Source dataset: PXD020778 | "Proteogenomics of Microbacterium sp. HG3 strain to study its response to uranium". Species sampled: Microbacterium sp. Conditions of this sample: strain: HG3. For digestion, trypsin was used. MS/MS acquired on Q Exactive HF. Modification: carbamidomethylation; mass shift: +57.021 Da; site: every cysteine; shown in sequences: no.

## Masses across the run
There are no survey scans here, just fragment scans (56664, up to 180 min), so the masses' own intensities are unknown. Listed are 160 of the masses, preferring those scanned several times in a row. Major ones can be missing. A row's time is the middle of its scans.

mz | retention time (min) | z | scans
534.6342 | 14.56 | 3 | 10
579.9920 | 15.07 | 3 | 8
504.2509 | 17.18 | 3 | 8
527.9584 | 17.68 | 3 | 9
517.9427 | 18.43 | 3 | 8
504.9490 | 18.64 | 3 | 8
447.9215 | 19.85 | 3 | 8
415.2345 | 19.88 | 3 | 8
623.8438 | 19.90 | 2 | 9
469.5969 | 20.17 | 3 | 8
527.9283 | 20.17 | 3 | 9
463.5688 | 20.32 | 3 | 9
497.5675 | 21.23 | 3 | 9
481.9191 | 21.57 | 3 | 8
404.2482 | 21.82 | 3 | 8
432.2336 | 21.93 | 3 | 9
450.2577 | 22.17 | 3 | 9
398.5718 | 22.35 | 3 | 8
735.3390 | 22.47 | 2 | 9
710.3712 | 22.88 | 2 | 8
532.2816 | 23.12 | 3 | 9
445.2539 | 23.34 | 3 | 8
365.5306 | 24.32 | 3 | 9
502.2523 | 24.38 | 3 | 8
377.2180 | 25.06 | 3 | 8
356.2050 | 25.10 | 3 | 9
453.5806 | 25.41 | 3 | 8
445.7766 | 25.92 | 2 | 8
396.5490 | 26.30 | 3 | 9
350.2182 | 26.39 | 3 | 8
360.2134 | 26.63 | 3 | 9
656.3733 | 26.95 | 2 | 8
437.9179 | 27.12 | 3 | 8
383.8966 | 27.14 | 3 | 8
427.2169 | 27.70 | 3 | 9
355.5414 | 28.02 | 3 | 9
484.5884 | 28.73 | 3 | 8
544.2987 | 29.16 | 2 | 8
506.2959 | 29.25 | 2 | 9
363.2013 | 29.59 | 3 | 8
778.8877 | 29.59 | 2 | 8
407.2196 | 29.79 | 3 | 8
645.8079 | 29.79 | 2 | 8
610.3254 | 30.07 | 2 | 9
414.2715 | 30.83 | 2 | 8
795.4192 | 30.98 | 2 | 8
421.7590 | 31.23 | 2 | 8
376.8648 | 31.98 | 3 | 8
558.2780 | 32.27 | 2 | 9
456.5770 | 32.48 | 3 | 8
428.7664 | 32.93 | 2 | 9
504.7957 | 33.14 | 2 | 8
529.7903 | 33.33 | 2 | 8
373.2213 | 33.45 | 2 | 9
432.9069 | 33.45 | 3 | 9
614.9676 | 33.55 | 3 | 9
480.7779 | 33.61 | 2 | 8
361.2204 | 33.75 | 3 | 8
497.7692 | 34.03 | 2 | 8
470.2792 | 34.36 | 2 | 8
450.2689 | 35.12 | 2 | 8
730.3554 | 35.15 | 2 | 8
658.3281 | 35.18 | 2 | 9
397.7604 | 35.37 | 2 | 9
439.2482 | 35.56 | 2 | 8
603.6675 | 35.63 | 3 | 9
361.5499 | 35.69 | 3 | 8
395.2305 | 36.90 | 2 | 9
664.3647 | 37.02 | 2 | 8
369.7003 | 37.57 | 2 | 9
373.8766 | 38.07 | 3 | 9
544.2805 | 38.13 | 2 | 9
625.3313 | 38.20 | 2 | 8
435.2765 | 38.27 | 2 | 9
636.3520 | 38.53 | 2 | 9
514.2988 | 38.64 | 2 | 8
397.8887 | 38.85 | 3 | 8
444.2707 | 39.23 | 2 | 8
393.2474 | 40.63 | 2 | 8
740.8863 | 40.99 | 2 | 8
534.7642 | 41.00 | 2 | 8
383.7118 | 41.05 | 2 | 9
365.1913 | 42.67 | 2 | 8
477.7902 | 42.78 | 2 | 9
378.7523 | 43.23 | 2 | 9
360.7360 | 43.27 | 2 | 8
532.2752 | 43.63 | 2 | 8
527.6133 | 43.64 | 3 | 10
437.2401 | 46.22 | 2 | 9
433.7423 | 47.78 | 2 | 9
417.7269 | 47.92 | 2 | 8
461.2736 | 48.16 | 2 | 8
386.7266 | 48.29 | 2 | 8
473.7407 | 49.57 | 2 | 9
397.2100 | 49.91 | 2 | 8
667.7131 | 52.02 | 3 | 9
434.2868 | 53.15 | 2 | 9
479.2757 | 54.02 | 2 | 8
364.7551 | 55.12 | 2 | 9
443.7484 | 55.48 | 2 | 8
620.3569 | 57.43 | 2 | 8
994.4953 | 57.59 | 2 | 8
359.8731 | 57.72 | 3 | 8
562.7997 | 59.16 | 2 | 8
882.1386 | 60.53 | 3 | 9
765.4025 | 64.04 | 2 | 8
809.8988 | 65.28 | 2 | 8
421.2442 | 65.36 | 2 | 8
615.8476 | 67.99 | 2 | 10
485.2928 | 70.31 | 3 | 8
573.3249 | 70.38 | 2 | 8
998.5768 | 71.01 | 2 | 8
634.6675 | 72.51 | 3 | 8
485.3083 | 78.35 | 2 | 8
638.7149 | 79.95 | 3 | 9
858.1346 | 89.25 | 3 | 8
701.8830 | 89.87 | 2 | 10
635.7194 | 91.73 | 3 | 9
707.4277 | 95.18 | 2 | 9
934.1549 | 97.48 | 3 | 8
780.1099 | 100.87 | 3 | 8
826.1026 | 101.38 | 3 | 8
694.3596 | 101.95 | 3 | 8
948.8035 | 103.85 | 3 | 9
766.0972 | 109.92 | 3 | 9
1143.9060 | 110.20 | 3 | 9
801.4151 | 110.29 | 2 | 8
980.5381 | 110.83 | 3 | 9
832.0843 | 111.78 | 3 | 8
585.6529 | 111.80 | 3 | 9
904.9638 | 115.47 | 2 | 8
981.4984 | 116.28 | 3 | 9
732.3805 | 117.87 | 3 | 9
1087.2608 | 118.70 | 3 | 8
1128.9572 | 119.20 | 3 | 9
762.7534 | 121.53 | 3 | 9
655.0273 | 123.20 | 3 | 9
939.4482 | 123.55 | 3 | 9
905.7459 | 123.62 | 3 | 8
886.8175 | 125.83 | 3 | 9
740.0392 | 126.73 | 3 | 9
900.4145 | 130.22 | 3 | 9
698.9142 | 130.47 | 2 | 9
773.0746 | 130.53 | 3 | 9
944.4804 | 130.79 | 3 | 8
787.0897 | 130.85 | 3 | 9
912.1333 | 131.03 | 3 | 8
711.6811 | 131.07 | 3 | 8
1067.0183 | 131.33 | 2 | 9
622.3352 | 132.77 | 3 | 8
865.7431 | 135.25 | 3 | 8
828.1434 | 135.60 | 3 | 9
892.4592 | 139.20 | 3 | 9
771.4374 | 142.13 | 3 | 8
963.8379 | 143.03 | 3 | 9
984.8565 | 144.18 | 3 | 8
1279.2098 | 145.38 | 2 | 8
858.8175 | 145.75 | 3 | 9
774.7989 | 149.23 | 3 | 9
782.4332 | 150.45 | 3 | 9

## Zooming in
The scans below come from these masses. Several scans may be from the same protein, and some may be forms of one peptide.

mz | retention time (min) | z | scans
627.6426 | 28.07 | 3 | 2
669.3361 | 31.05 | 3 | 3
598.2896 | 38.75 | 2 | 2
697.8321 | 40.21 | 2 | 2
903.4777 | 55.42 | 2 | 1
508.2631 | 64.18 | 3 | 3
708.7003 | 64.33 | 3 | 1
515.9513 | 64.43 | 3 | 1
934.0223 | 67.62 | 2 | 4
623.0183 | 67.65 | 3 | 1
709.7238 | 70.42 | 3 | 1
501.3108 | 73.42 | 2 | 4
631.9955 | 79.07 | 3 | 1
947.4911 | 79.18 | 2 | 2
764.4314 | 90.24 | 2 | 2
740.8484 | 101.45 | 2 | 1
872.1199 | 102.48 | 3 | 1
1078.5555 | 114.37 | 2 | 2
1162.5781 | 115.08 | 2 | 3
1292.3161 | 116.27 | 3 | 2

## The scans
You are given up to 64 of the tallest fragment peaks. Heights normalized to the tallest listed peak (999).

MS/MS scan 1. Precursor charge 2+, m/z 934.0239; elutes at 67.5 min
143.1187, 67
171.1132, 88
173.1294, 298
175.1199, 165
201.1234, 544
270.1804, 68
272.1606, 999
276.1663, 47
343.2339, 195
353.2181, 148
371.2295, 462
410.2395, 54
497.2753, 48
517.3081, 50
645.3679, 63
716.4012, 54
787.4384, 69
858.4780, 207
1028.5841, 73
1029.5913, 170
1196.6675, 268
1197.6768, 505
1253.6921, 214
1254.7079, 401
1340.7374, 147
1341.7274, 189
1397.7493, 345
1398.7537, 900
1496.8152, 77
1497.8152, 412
Assignment: TVAVVGSGPAGLAAAQQLTR (almost certain)
From: Glutamate synthase subunit beta (NMQ05_08940, A0ACD4BB32, Microbacterium maritypicum)
What each peak is: 143.1187 int VA-CO, 171.1132 int VA, 173.1294 a2, 175.1199 y1, 201.1234 b2, 270.1804 int VAV, 272.1606 b3, 276.1663 y2, 343.2339 a4, 353.2181 b4-H2O, 371.2295 b4, 410.2395 int PAGLA, 517.3081 y4, 645.3679 y5, 716.4012 y6, 787.4384 y7, 858.4780 y8, 1028.5841 y10, 1196.6675 y12, 1253.6921 y13, 1340.7374 y14, 1397.7493 y15, 1496.8152 y16

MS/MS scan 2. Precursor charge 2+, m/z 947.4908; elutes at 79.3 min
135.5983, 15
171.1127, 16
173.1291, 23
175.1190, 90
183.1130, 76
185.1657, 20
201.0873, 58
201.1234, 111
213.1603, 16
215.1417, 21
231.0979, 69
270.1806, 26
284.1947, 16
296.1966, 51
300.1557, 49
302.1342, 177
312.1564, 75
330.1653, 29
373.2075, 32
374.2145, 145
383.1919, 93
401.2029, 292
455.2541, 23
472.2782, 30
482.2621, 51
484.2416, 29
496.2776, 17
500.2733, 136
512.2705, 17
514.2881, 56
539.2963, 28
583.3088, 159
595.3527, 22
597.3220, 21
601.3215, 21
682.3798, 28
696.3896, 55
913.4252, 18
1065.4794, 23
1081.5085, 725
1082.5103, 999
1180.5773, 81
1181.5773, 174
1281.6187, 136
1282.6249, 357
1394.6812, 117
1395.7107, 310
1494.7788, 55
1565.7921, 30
Assignment: VTEAVITVPAYFNDAQR (almost certain)
From: Chaperone protein DnaK (dnaK_1, A0A4Y4B509, Microbacterium maritypicum)
What each peak is: 171.1127 int AV, 173.1291 a2, 175.1190 y1, 183.1130 b2-H2O, 185.1657 int VI-CO, 201.0873 int EA, 201.1234 b2, 213.1603 int VI, 231.0979 int TE, 284.1947 int AVI, 300.1557 int EAV, 302.1342 int TEA, 312.1564 b3-H2O, 330.1653 b3, 373.2075 a4, 374.2145 y3, 383.1919 b4-H2O, 401.2029 b4, 472.2782 a5, 482.2621 b5-H2O, 500.2733 b5, 595.3527 b6-H2O, 696.3896 b7-H2O, 913.4252 y7, 1081.5085 y9, 1180.5773 y10, 1281.6187 y11

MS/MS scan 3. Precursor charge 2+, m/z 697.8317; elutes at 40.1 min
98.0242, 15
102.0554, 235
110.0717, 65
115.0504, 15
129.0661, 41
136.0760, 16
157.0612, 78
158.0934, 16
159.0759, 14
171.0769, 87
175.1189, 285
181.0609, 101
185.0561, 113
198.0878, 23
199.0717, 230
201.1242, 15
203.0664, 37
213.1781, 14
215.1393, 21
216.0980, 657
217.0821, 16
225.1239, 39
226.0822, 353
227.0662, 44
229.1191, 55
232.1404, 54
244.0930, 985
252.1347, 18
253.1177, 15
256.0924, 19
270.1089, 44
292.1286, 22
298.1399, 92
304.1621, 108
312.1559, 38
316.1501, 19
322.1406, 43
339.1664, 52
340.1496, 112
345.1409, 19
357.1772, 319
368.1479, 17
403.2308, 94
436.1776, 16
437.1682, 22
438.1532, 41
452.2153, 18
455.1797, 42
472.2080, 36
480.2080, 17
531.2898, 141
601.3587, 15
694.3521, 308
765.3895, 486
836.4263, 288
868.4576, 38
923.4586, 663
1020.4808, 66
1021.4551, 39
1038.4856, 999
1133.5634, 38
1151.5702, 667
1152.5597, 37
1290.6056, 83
Assignment: NELDSAAYQVER (almost certain)
From: Chaperone protein DnaK (dnaK_1, A0A4Y4B509, Microbacterium maritypicum)
What each peak is: 102.0554 Imm-E, 136.0760 Imm-Y, 158.0934 y1-NH3, 159.0759 int SA, 175.1189 y1, 185.0561 int DS-H2O, 201.1242 int LD-CO, 203.0664 int DS, 216.0980 a2, 226.0822 b2-H2O, 227.0662 b2-NH3, 229.1191 int LD, 244.0930 b2, 292.1286 int YQ, 298.1399 int LDS-H2O, 304.1621 y2, 316.1501 int LDS, 339.1664 b3-H2O, 340.1496 b3-NH3, 345.1409 int DSAA, 357.1772 b3, 403.2308 y3, 455.1797 b4-NH3, 472.2080 b4, 531.2898 y4, 694.3521 y5, 765.3895 y6, 836.4263 y7, 923.4586 y8, 1020.4808 y9-H2O, 1021.4551 y9-NH3, 1038.4856 y9, 1133.5634 y10-H2O, 1151.5702 y10

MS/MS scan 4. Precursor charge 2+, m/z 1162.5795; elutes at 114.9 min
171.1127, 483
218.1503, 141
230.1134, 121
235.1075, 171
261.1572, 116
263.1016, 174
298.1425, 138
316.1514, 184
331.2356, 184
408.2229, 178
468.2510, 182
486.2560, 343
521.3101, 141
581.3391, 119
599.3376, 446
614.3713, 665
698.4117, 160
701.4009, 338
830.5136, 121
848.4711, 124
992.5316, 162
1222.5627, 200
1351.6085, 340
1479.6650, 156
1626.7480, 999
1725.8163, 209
Assignment: AVLDSLVFQEDDGSFSPWLAK (almost certain)
What each peak is: 171.1127 b2, 218.1503 y2, 235.1075 int SF, 298.1425 int LDS-H2O, 316.1514 int LDS, 331.2356 y3, 468.2510 b5-H2O, 486.2560 b5, 581.3391 b6-H2O, 599.3376 b6, 614.3713 y5, 698.4117 b7, 701.4009 y6, 848.4711 y7, 992.5316 y9, 1222.5627 y11, 1351.6085 y12, 1479.6650 y13, 1626.7480 y14, 1725.8163 y15

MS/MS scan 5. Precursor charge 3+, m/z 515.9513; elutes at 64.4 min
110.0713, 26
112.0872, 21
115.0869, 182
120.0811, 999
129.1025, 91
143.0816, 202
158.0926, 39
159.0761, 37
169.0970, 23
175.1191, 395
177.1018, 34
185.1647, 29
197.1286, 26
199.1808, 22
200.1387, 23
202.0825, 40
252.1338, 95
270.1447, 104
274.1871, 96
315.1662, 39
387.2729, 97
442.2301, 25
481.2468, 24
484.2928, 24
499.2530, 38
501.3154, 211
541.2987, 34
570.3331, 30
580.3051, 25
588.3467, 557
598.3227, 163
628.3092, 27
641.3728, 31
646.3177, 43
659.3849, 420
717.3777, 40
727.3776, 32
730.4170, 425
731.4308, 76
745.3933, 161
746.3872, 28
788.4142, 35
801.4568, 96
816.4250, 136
Assignment: VPATTAGFAAASNLVR (almost certain)
What each peak is: 112.0872 Imm-R-NH3, 115.0869 int AA-CO, 120.0811 Imm-F, 143.0816 int AA, 158.0926 y1-NH3, 159.0761 int AS, 169.0970 int PA, 175.1191 y1, 197.1286 b2, 202.0825 int SN, 252.1338 int PAT-H2O, 270.1447 int PAT, 274.1871 y2, 315.1662 int SNL, 387.2729 y3, 442.2301 int PATTA, 484.2928 y4-NH3, 499.2530 int PATTAG, 501.3154 y4, 541.2987 b6, 570.3331 y5-H2O, 580.3051 b7-H2O, 588.3467 y5, 598.3227 b7, 641.3728 y6-H2O, 659.3849 y6, 727.3776 b8-H2O, 730.4170 y7, 745.3933 b8, 801.4568 y8, 816.4250 b9

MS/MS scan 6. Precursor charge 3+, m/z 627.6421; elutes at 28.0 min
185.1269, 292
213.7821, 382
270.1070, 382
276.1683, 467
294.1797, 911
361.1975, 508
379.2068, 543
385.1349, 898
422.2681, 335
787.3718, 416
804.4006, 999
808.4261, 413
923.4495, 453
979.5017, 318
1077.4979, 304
Assignment: QLHPDVNPGDDAAEKFK (highly likely)
What each peak is: 270.1070 int PGD, 276.1683 y4^2+, 294.1797 y2, 361.1975 b3-H2O, 379.2068 b3, 385.1349 int PGDD, 422.2681 y3, 787.3718 b7-NH3, 804.4006 b7, 808.4261 y7, 923.4495 y8

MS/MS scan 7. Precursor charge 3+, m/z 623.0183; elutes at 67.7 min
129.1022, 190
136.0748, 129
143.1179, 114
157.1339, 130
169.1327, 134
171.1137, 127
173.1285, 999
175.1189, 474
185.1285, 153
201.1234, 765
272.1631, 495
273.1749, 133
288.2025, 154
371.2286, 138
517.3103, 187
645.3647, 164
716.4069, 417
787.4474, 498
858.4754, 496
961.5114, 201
Same neutral mass as scan 1, at another charge and at about the same time. Shared peaks include scan 1's b3, b4, y1, y4, y5, y6, y7 and y8.
Assignment: TVAVVGSGPAGLAAAQQLTR (highly likely)
From: Glutamate synthase subunit beta (NMQ05_08940, A0ACD4BB32, Microbacterium maritypicum)
What each peak is: 143.1179 int VA-CO, 157.1339 int LA-CO, 171.1137 int VA, 173.1285 a2, 175.1189 y1, 185.1285 int LA, 201.1234 b2, 272.1631 b3, 371.2286 b4, 517.3103 y4, 645.3647 y5, 716.4069 y6, 787.4474 y7, 858.4754 y8

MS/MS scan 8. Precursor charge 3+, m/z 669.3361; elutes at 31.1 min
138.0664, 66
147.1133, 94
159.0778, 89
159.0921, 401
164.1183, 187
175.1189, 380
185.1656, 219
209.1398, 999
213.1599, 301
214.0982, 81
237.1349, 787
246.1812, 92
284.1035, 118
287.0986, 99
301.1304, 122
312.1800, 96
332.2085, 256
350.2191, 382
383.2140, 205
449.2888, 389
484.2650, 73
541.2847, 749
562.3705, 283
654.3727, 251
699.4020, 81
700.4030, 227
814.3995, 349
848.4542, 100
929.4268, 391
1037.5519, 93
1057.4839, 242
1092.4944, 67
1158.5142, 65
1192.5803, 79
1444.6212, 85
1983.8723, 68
Assignment: HVIVIGGGDTGADCIGTAHR (almost certain)
From: Glutamate synthase subunit beta (NMQ05_08940, A0ACD4BB32, Microbacterium maritypicum)
What each peak is: 159.0778 int TG, 175.1189 y1, 185.1656 int VI-CO, 209.1398 a2, 213.1599 int VI, 237.1349 b2, 287.0986 int GGGD, 312.1800 y2, 332.2085 b3-H2O, 350.2191 b3, 383.2140 y3, 449.2888 b4, 484.2650 y4, 541.2847 y5, 562.3705 b5, 654.3727 y6, 814.3995 y7, 848.4542 b9, 929.4268 y8, 1057.4839 y10, 1192.5803 b13, 1444.6212 y15

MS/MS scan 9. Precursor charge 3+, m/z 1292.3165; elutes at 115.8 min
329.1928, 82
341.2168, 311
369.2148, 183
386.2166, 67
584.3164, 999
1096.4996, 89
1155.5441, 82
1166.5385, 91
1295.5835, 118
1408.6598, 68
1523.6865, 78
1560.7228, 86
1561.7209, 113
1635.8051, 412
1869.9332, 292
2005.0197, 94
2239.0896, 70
Assignment: unidentified
A peptide near this m/z would explain some peaks: HLEGISDDDIAELNIPTGIPLVYELDENNVPTGPGR, 3+, precursor 1291.65. Ions: 329.1928 y3, 386.2166 y4, 584.3164 y6, 1155.5441 y11, 1166.5385 b11, 1295.5835 b12, 1408.6598 b13, 1560.7228 y14, 1869.9332 y17

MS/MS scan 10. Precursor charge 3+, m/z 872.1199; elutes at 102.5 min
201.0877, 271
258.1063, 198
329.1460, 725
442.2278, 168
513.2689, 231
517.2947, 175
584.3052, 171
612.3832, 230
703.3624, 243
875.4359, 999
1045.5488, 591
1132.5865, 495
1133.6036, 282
Assignment: AEQLAALQSAIEGAQSGITAADEQIK isolated at M+1 (highly likely)
What each peak is: 201.0877 b2, 258.1063 int EQ, 329.1460 b3, 442.2278 b4, 513.2689 b5, 517.2947 y4, 584.3052 b6, 703.3624 y6, 875.4359 y8, 1045.5488 y10, 1132.5865 y11

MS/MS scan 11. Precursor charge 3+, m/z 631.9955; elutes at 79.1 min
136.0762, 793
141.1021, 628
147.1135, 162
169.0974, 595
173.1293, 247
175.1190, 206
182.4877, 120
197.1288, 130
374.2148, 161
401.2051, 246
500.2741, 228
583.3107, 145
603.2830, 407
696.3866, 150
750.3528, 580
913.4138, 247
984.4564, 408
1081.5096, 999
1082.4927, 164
The same neutral mass as scan 2, in a different charge state and at about the same time. Shared peaks include scan 2's b4, b5, y1, y3, y7 and y9.
Assignment: VTEAVITVPAYFNDAQR (almost certain)
From: Chaperone protein DnaK (dnaK_1, A0A4Y4B509, Microbacterium maritypicum)
What each peak is: 136.0762 Imm-Y, 141.1021 int PA-CO, 169.0974 int PA, 173.1293 a2, 175.1190 y1, 197.1288 int VP, 374.2148 y3, 401.2051 b4, 500.2741 b5, 603.2830 y5, 696.3866 b7-H2O, 750.3528 y6, 913.4138 y7, 984.4564 y8, 1081.5096 y9

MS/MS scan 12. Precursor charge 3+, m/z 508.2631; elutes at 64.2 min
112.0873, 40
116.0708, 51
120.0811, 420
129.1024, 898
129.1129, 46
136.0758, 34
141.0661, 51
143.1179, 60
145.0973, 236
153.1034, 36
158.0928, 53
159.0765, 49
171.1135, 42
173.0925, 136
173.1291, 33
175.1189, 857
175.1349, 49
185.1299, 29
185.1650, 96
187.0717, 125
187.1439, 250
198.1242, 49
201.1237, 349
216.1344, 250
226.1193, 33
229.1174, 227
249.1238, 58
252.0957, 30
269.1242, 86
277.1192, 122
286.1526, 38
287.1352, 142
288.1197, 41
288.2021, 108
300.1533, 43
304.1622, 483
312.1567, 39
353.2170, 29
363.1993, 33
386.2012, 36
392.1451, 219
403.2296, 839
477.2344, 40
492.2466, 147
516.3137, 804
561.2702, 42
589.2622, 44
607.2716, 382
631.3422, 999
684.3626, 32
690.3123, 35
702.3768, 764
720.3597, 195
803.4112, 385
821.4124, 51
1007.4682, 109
Assignment: SKFEDLTADLVER (almost certain)
From: Chaperone protein DnaK (dnaK_1, A0A4Y4B509, Microbacterium maritypicum)
What each peak is: 112.0873 Imm-R-NH3, 120.0811 Imm-F, 129.1129 Imm-R, 145.0973 int TA-CO, 158.0928 y1-NH3, 159.0765 int AD-CO, 173.0925 int TA, 175.1189 y1, 187.0717 int AD, 198.1242 b2-H2O, 201.1237 int DL-CO, 216.1344 b2, 229.1174 int DL, 249.1238 int FE-CO, 277.1192 int FE, 286.1526 y2-H2O, 287.1352 y2-NH3, 288.1197 int TAD, 300.1533 int ADL, 304.1622 y2, 363.1993 b3, 386.2012 y3-NH3, 392.1451 int FED, 403.2296 y3, 492.2466 b4, 516.3137 y4, 589.2622 b5-H2O, 607.2716 b5, 631.3422 y5, 684.3626 y6-H2O, 702.3768 y6, 720.3597 b6, 821.4124 b7, 1007.4682 b9

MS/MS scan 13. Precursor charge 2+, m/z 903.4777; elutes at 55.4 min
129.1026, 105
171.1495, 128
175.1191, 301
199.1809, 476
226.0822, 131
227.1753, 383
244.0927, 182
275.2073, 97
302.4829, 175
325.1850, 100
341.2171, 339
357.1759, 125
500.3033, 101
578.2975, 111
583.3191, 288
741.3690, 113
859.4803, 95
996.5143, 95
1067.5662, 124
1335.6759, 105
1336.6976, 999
Assignment: IINEPTAAALAYGMDKK (almost certain)
From: Chaperone protein DnaK (dnaK_1, A0A4Y4B509, Microbacterium maritypicum)
What each peak is: 129.1026 y1-H2O, 199.1809 a2, 226.0822 int NE-H2O, 227.1753 b2, 244.0927 int NE, 275.2073 y2, 341.2171 b3, 357.1759 int INE, 578.2975 y5, 741.3690 y6, 996.5143 y9, 1067.5662 y10, 1336.6976 y13

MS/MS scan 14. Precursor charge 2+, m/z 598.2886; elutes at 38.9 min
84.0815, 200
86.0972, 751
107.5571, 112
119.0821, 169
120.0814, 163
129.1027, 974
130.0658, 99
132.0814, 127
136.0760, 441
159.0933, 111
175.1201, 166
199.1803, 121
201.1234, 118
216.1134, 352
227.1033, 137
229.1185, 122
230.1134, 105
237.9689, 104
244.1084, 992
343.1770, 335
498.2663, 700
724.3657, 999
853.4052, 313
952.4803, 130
Assignment: GWVEPEPPER (almost certain)
From: Glutamate synthase subunit beta (NMQ05_08940, A0ACD4BB32, Microbacterium maritypicum)
What each peak is: 159.0933 Imm-W, 175.1201 y1, 201.1234 int VE-CO, 216.1134 a2, 227.1033 int EP, 229.1185 int VE, 244.1084 b2, 343.1770 b3, 498.2663 y4, 724.3657 y6, 853.4052 y7, 952.4803 y8

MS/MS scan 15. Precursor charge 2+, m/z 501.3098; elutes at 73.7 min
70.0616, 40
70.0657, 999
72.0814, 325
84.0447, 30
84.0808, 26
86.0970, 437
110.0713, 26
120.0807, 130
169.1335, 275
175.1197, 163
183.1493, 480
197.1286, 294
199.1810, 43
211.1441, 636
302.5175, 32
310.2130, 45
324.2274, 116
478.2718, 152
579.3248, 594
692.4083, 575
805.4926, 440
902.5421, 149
Assignment: VPLITGVFR (almost certain)
From: Anthranilate phosphoribosyltransferase (trpD1, A0A4Y4B3H3, Microbacterium maritypicum)
What each peak is: 70.0657 Imm-P, 72.0814 Imm-V, 86.0970 Imm-L/I, 120.0807 Imm-F, 169.1335 a2, 175.1197 y1, 183.1493 int PL-CO, 197.1286 b2, 211.1441 int PL, 310.2130 b3, 324.2274 int PLI, 478.2718 y4, 579.3248 y5, 692.4083 y6, 805.4926 y7, 902.5421 y8

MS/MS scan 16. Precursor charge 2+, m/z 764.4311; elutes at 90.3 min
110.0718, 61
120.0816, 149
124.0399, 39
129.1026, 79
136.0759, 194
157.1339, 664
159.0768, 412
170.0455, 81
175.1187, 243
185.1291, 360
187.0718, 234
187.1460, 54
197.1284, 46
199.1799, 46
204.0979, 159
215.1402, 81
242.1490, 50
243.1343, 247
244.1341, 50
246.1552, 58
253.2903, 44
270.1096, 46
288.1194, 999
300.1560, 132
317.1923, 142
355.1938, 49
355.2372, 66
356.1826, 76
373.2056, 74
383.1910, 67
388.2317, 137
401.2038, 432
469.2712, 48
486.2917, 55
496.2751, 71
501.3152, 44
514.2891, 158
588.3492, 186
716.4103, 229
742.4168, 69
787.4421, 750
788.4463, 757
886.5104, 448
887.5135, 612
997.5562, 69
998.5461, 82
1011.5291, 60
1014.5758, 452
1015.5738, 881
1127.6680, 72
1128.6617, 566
Assignment: TGELLQVAQSLAAAR (almost certain)
From: Chaperone protein DnaK (dnaK_1, A0A4Y4B509, Microbacterium maritypicum)
What each peak is: 157.1339 int LA-CO, 159.0768 b2, 175.1187 y1, 185.1291 int LA, 187.0718 int GE, 215.1402 int EL-CO, 242.1490 int LQ, 243.1343 int EL, 246.1552 y2, 270.1096 b3-H2O, 288.1194 b3, 300.1560 int GEL, 317.1923 y3, 355.2372 int LLQ, 383.1910 b4-H2O, 388.2317 y4, 401.2038 b4, 486.2917 a5, 496.2751 b5-H2O, 501.3152 y5, 514.2891 b5, 588.3492 y6, 716.4103 y7, 787.4421 y8, 788.4463 y8 13C, 886.5104 y9, 997.5562 y10-NH3, 1014.5758 y10, 1127.6680 y11

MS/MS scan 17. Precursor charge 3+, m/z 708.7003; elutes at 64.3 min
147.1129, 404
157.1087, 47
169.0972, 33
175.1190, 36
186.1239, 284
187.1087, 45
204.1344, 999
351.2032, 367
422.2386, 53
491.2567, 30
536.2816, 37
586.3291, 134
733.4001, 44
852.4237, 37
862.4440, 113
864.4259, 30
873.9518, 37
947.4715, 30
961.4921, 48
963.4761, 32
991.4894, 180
Assignment: RSALSAFEELRAEQNAFGK (almost certain)
What each peak is: 147.1129 y1, 186.1239 y2-H2O, 187.1087 y2-NH3, 204.1344 y2, 351.2032 y3, 422.2386 y4, 536.2816 y5, 586.3291 b6, 733.4001 b7, 862.4440 b8, 864.4259 y8, 991.4894 b9

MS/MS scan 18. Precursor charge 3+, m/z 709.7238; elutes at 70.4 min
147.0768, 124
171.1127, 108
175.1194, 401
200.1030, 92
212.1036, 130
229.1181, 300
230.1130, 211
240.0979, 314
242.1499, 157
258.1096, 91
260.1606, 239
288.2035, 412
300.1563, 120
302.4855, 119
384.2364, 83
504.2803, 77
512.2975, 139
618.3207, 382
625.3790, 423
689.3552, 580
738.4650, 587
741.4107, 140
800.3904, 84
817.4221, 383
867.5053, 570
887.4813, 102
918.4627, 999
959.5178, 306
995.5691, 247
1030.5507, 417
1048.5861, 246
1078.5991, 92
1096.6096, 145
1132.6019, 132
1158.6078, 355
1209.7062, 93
Assignment: RVQQLLEQTLTQANSEIR (almost certain)
What each peak is: 175.1194 y1, 200.1030 int QA, 212.1036 int QT-H2O, 230.1130 int QT, 240.0979 int EQ-H2O, 242.1499 int QL, 258.1096 int EQ, 288.2035 y2, 384.2364 b3, 504.2803 y4, 512.2975 b4, 618.3207 y5, 625.3790 b5, 689.3552 y6, 738.4650 b6, 800.3904 y7-NH3, 817.4221 y7, 867.5053 b7, 918.4627 y8, 995.5691 b8, 1078.5991 b9-H2O, 1096.6096 b9, 1132.6019 y10, 1209.7062 b10

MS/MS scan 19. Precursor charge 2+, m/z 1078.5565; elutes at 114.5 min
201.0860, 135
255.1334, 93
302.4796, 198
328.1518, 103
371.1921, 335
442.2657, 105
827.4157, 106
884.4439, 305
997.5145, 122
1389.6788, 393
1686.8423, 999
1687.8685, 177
Assignment: AELGVPTVFNMLGPLCNPAR (highly likely)
From: Anthranilate phosphoribosyltransferase (trpD1, A0A4Y4B3H3, Microbacterium maritypicum)
What each peak is: 201.0860 b2, 371.1921 b4, 827.4157 y7, 884.4439 y8, 997.5145 y9, 1389.6788 y12, 1686.8423 y15

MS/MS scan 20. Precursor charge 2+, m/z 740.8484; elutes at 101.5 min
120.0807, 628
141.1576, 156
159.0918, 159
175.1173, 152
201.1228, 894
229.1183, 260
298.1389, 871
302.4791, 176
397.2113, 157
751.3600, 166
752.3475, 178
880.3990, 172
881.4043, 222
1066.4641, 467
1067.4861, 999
Assignment: DLSVWESTWAMR (highly likely)
From: Anthranilate phosphoribosyltransferase (trpD1, A0A4Y4B3H3, Microbacterium maritypicum)
What each peak is: 159.0918 Imm-W, 175.1173 y1, 201.1228 a2, 229.1183 b2, 298.1389 b3-H2O, 397.2113 b4-H2O, 751.3600 y6, 880.3990 y7, 1066.4641 y8

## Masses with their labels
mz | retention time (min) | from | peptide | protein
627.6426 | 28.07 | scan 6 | QLHPDVNPGDDAAEKFK | -
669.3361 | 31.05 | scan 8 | HVIVIGGGDTGADCIGTAHR | Glutamate synthase subunit beta (A0ACD4BB32)
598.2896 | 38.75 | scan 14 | GWVEPEPPER | Glutamate synthase subunit beta (A0ACD4BB32)
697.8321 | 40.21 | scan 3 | NELDSAAYQVER | Chaperone protein DnaK (A0A4Y4B509)
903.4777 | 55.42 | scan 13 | IINEPTAAALAYGMDKK | Chaperone protein DnaK (A0A4Y4B509)
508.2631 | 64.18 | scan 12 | SKFEDLTADLVER | Chaperone protein DnaK (A0A4Y4B509)
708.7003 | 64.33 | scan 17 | RSALSAFEELRAEQNAFGK | -
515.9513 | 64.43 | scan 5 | VPATTAGFAAASNLVR | -
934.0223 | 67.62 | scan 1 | TVAVVGSGPAGLAAAQQLTR | Glutamate synthase subunit beta (A0ACD4BB32)
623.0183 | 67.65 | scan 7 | TVAVVGSGPAGLAAAQQLTR | Glutamate synthase subunit beta (A0ACD4BB32)
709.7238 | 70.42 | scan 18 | RVQQLLEQTLTQANSEIR | -
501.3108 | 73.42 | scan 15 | VPLITGVFR | trpD1
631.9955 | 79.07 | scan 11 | VTEAVITVPAYFNDAQR | Chaperone protein DnaK (A0A4Y4B509)
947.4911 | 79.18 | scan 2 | VTEAVITVPAYFNDAQR | Chaperone protein DnaK (A0A4Y4B509)
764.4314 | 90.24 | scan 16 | TGELLQVAQSLAAAR | Chaperone protein DnaK (A0A4Y4B509)
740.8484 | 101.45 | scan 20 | DLSVWESTWAMR | trpD1
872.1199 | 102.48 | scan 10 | AEQLAALQSAIEGAQSGITAADEQIK isolated at M+1 | -
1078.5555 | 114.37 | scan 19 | AELGVPTVFNMLGPLCNPAR | trpD1
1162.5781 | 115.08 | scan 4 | AVLDSLVFQEDDGSFSPWLAK | -
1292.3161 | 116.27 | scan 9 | unlabelled | -

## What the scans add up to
- Scans 1, 7, 8 and 14: 3 peptides of Glutamate synthase subunit beta (NMQ05_08940, A0ACD4BB32, Microbacterium maritypicum). These scans cover residues 132-141, 146-165 and 284-303 of its 488 residues.
- Scans 2, 3, 11, 12, 13 and 16: 5 peptides of Chaperone protein DnaK (dnaK_1, A0A4Y4B509, Microbacterium maritypicum). These scans cover residues 133-149, 166-182, 296-308, 531-542 and 583-597 of its 621 residues.
- Scans 15, 19 and 20: 3 peptides of Anthranilate phosphoribosyltransferase (trpD1, A0A4Y4B3H3, Microbacterium maritypicum). These scans cover residues 19-30, 171-190 and 204-212 of its 356 residues.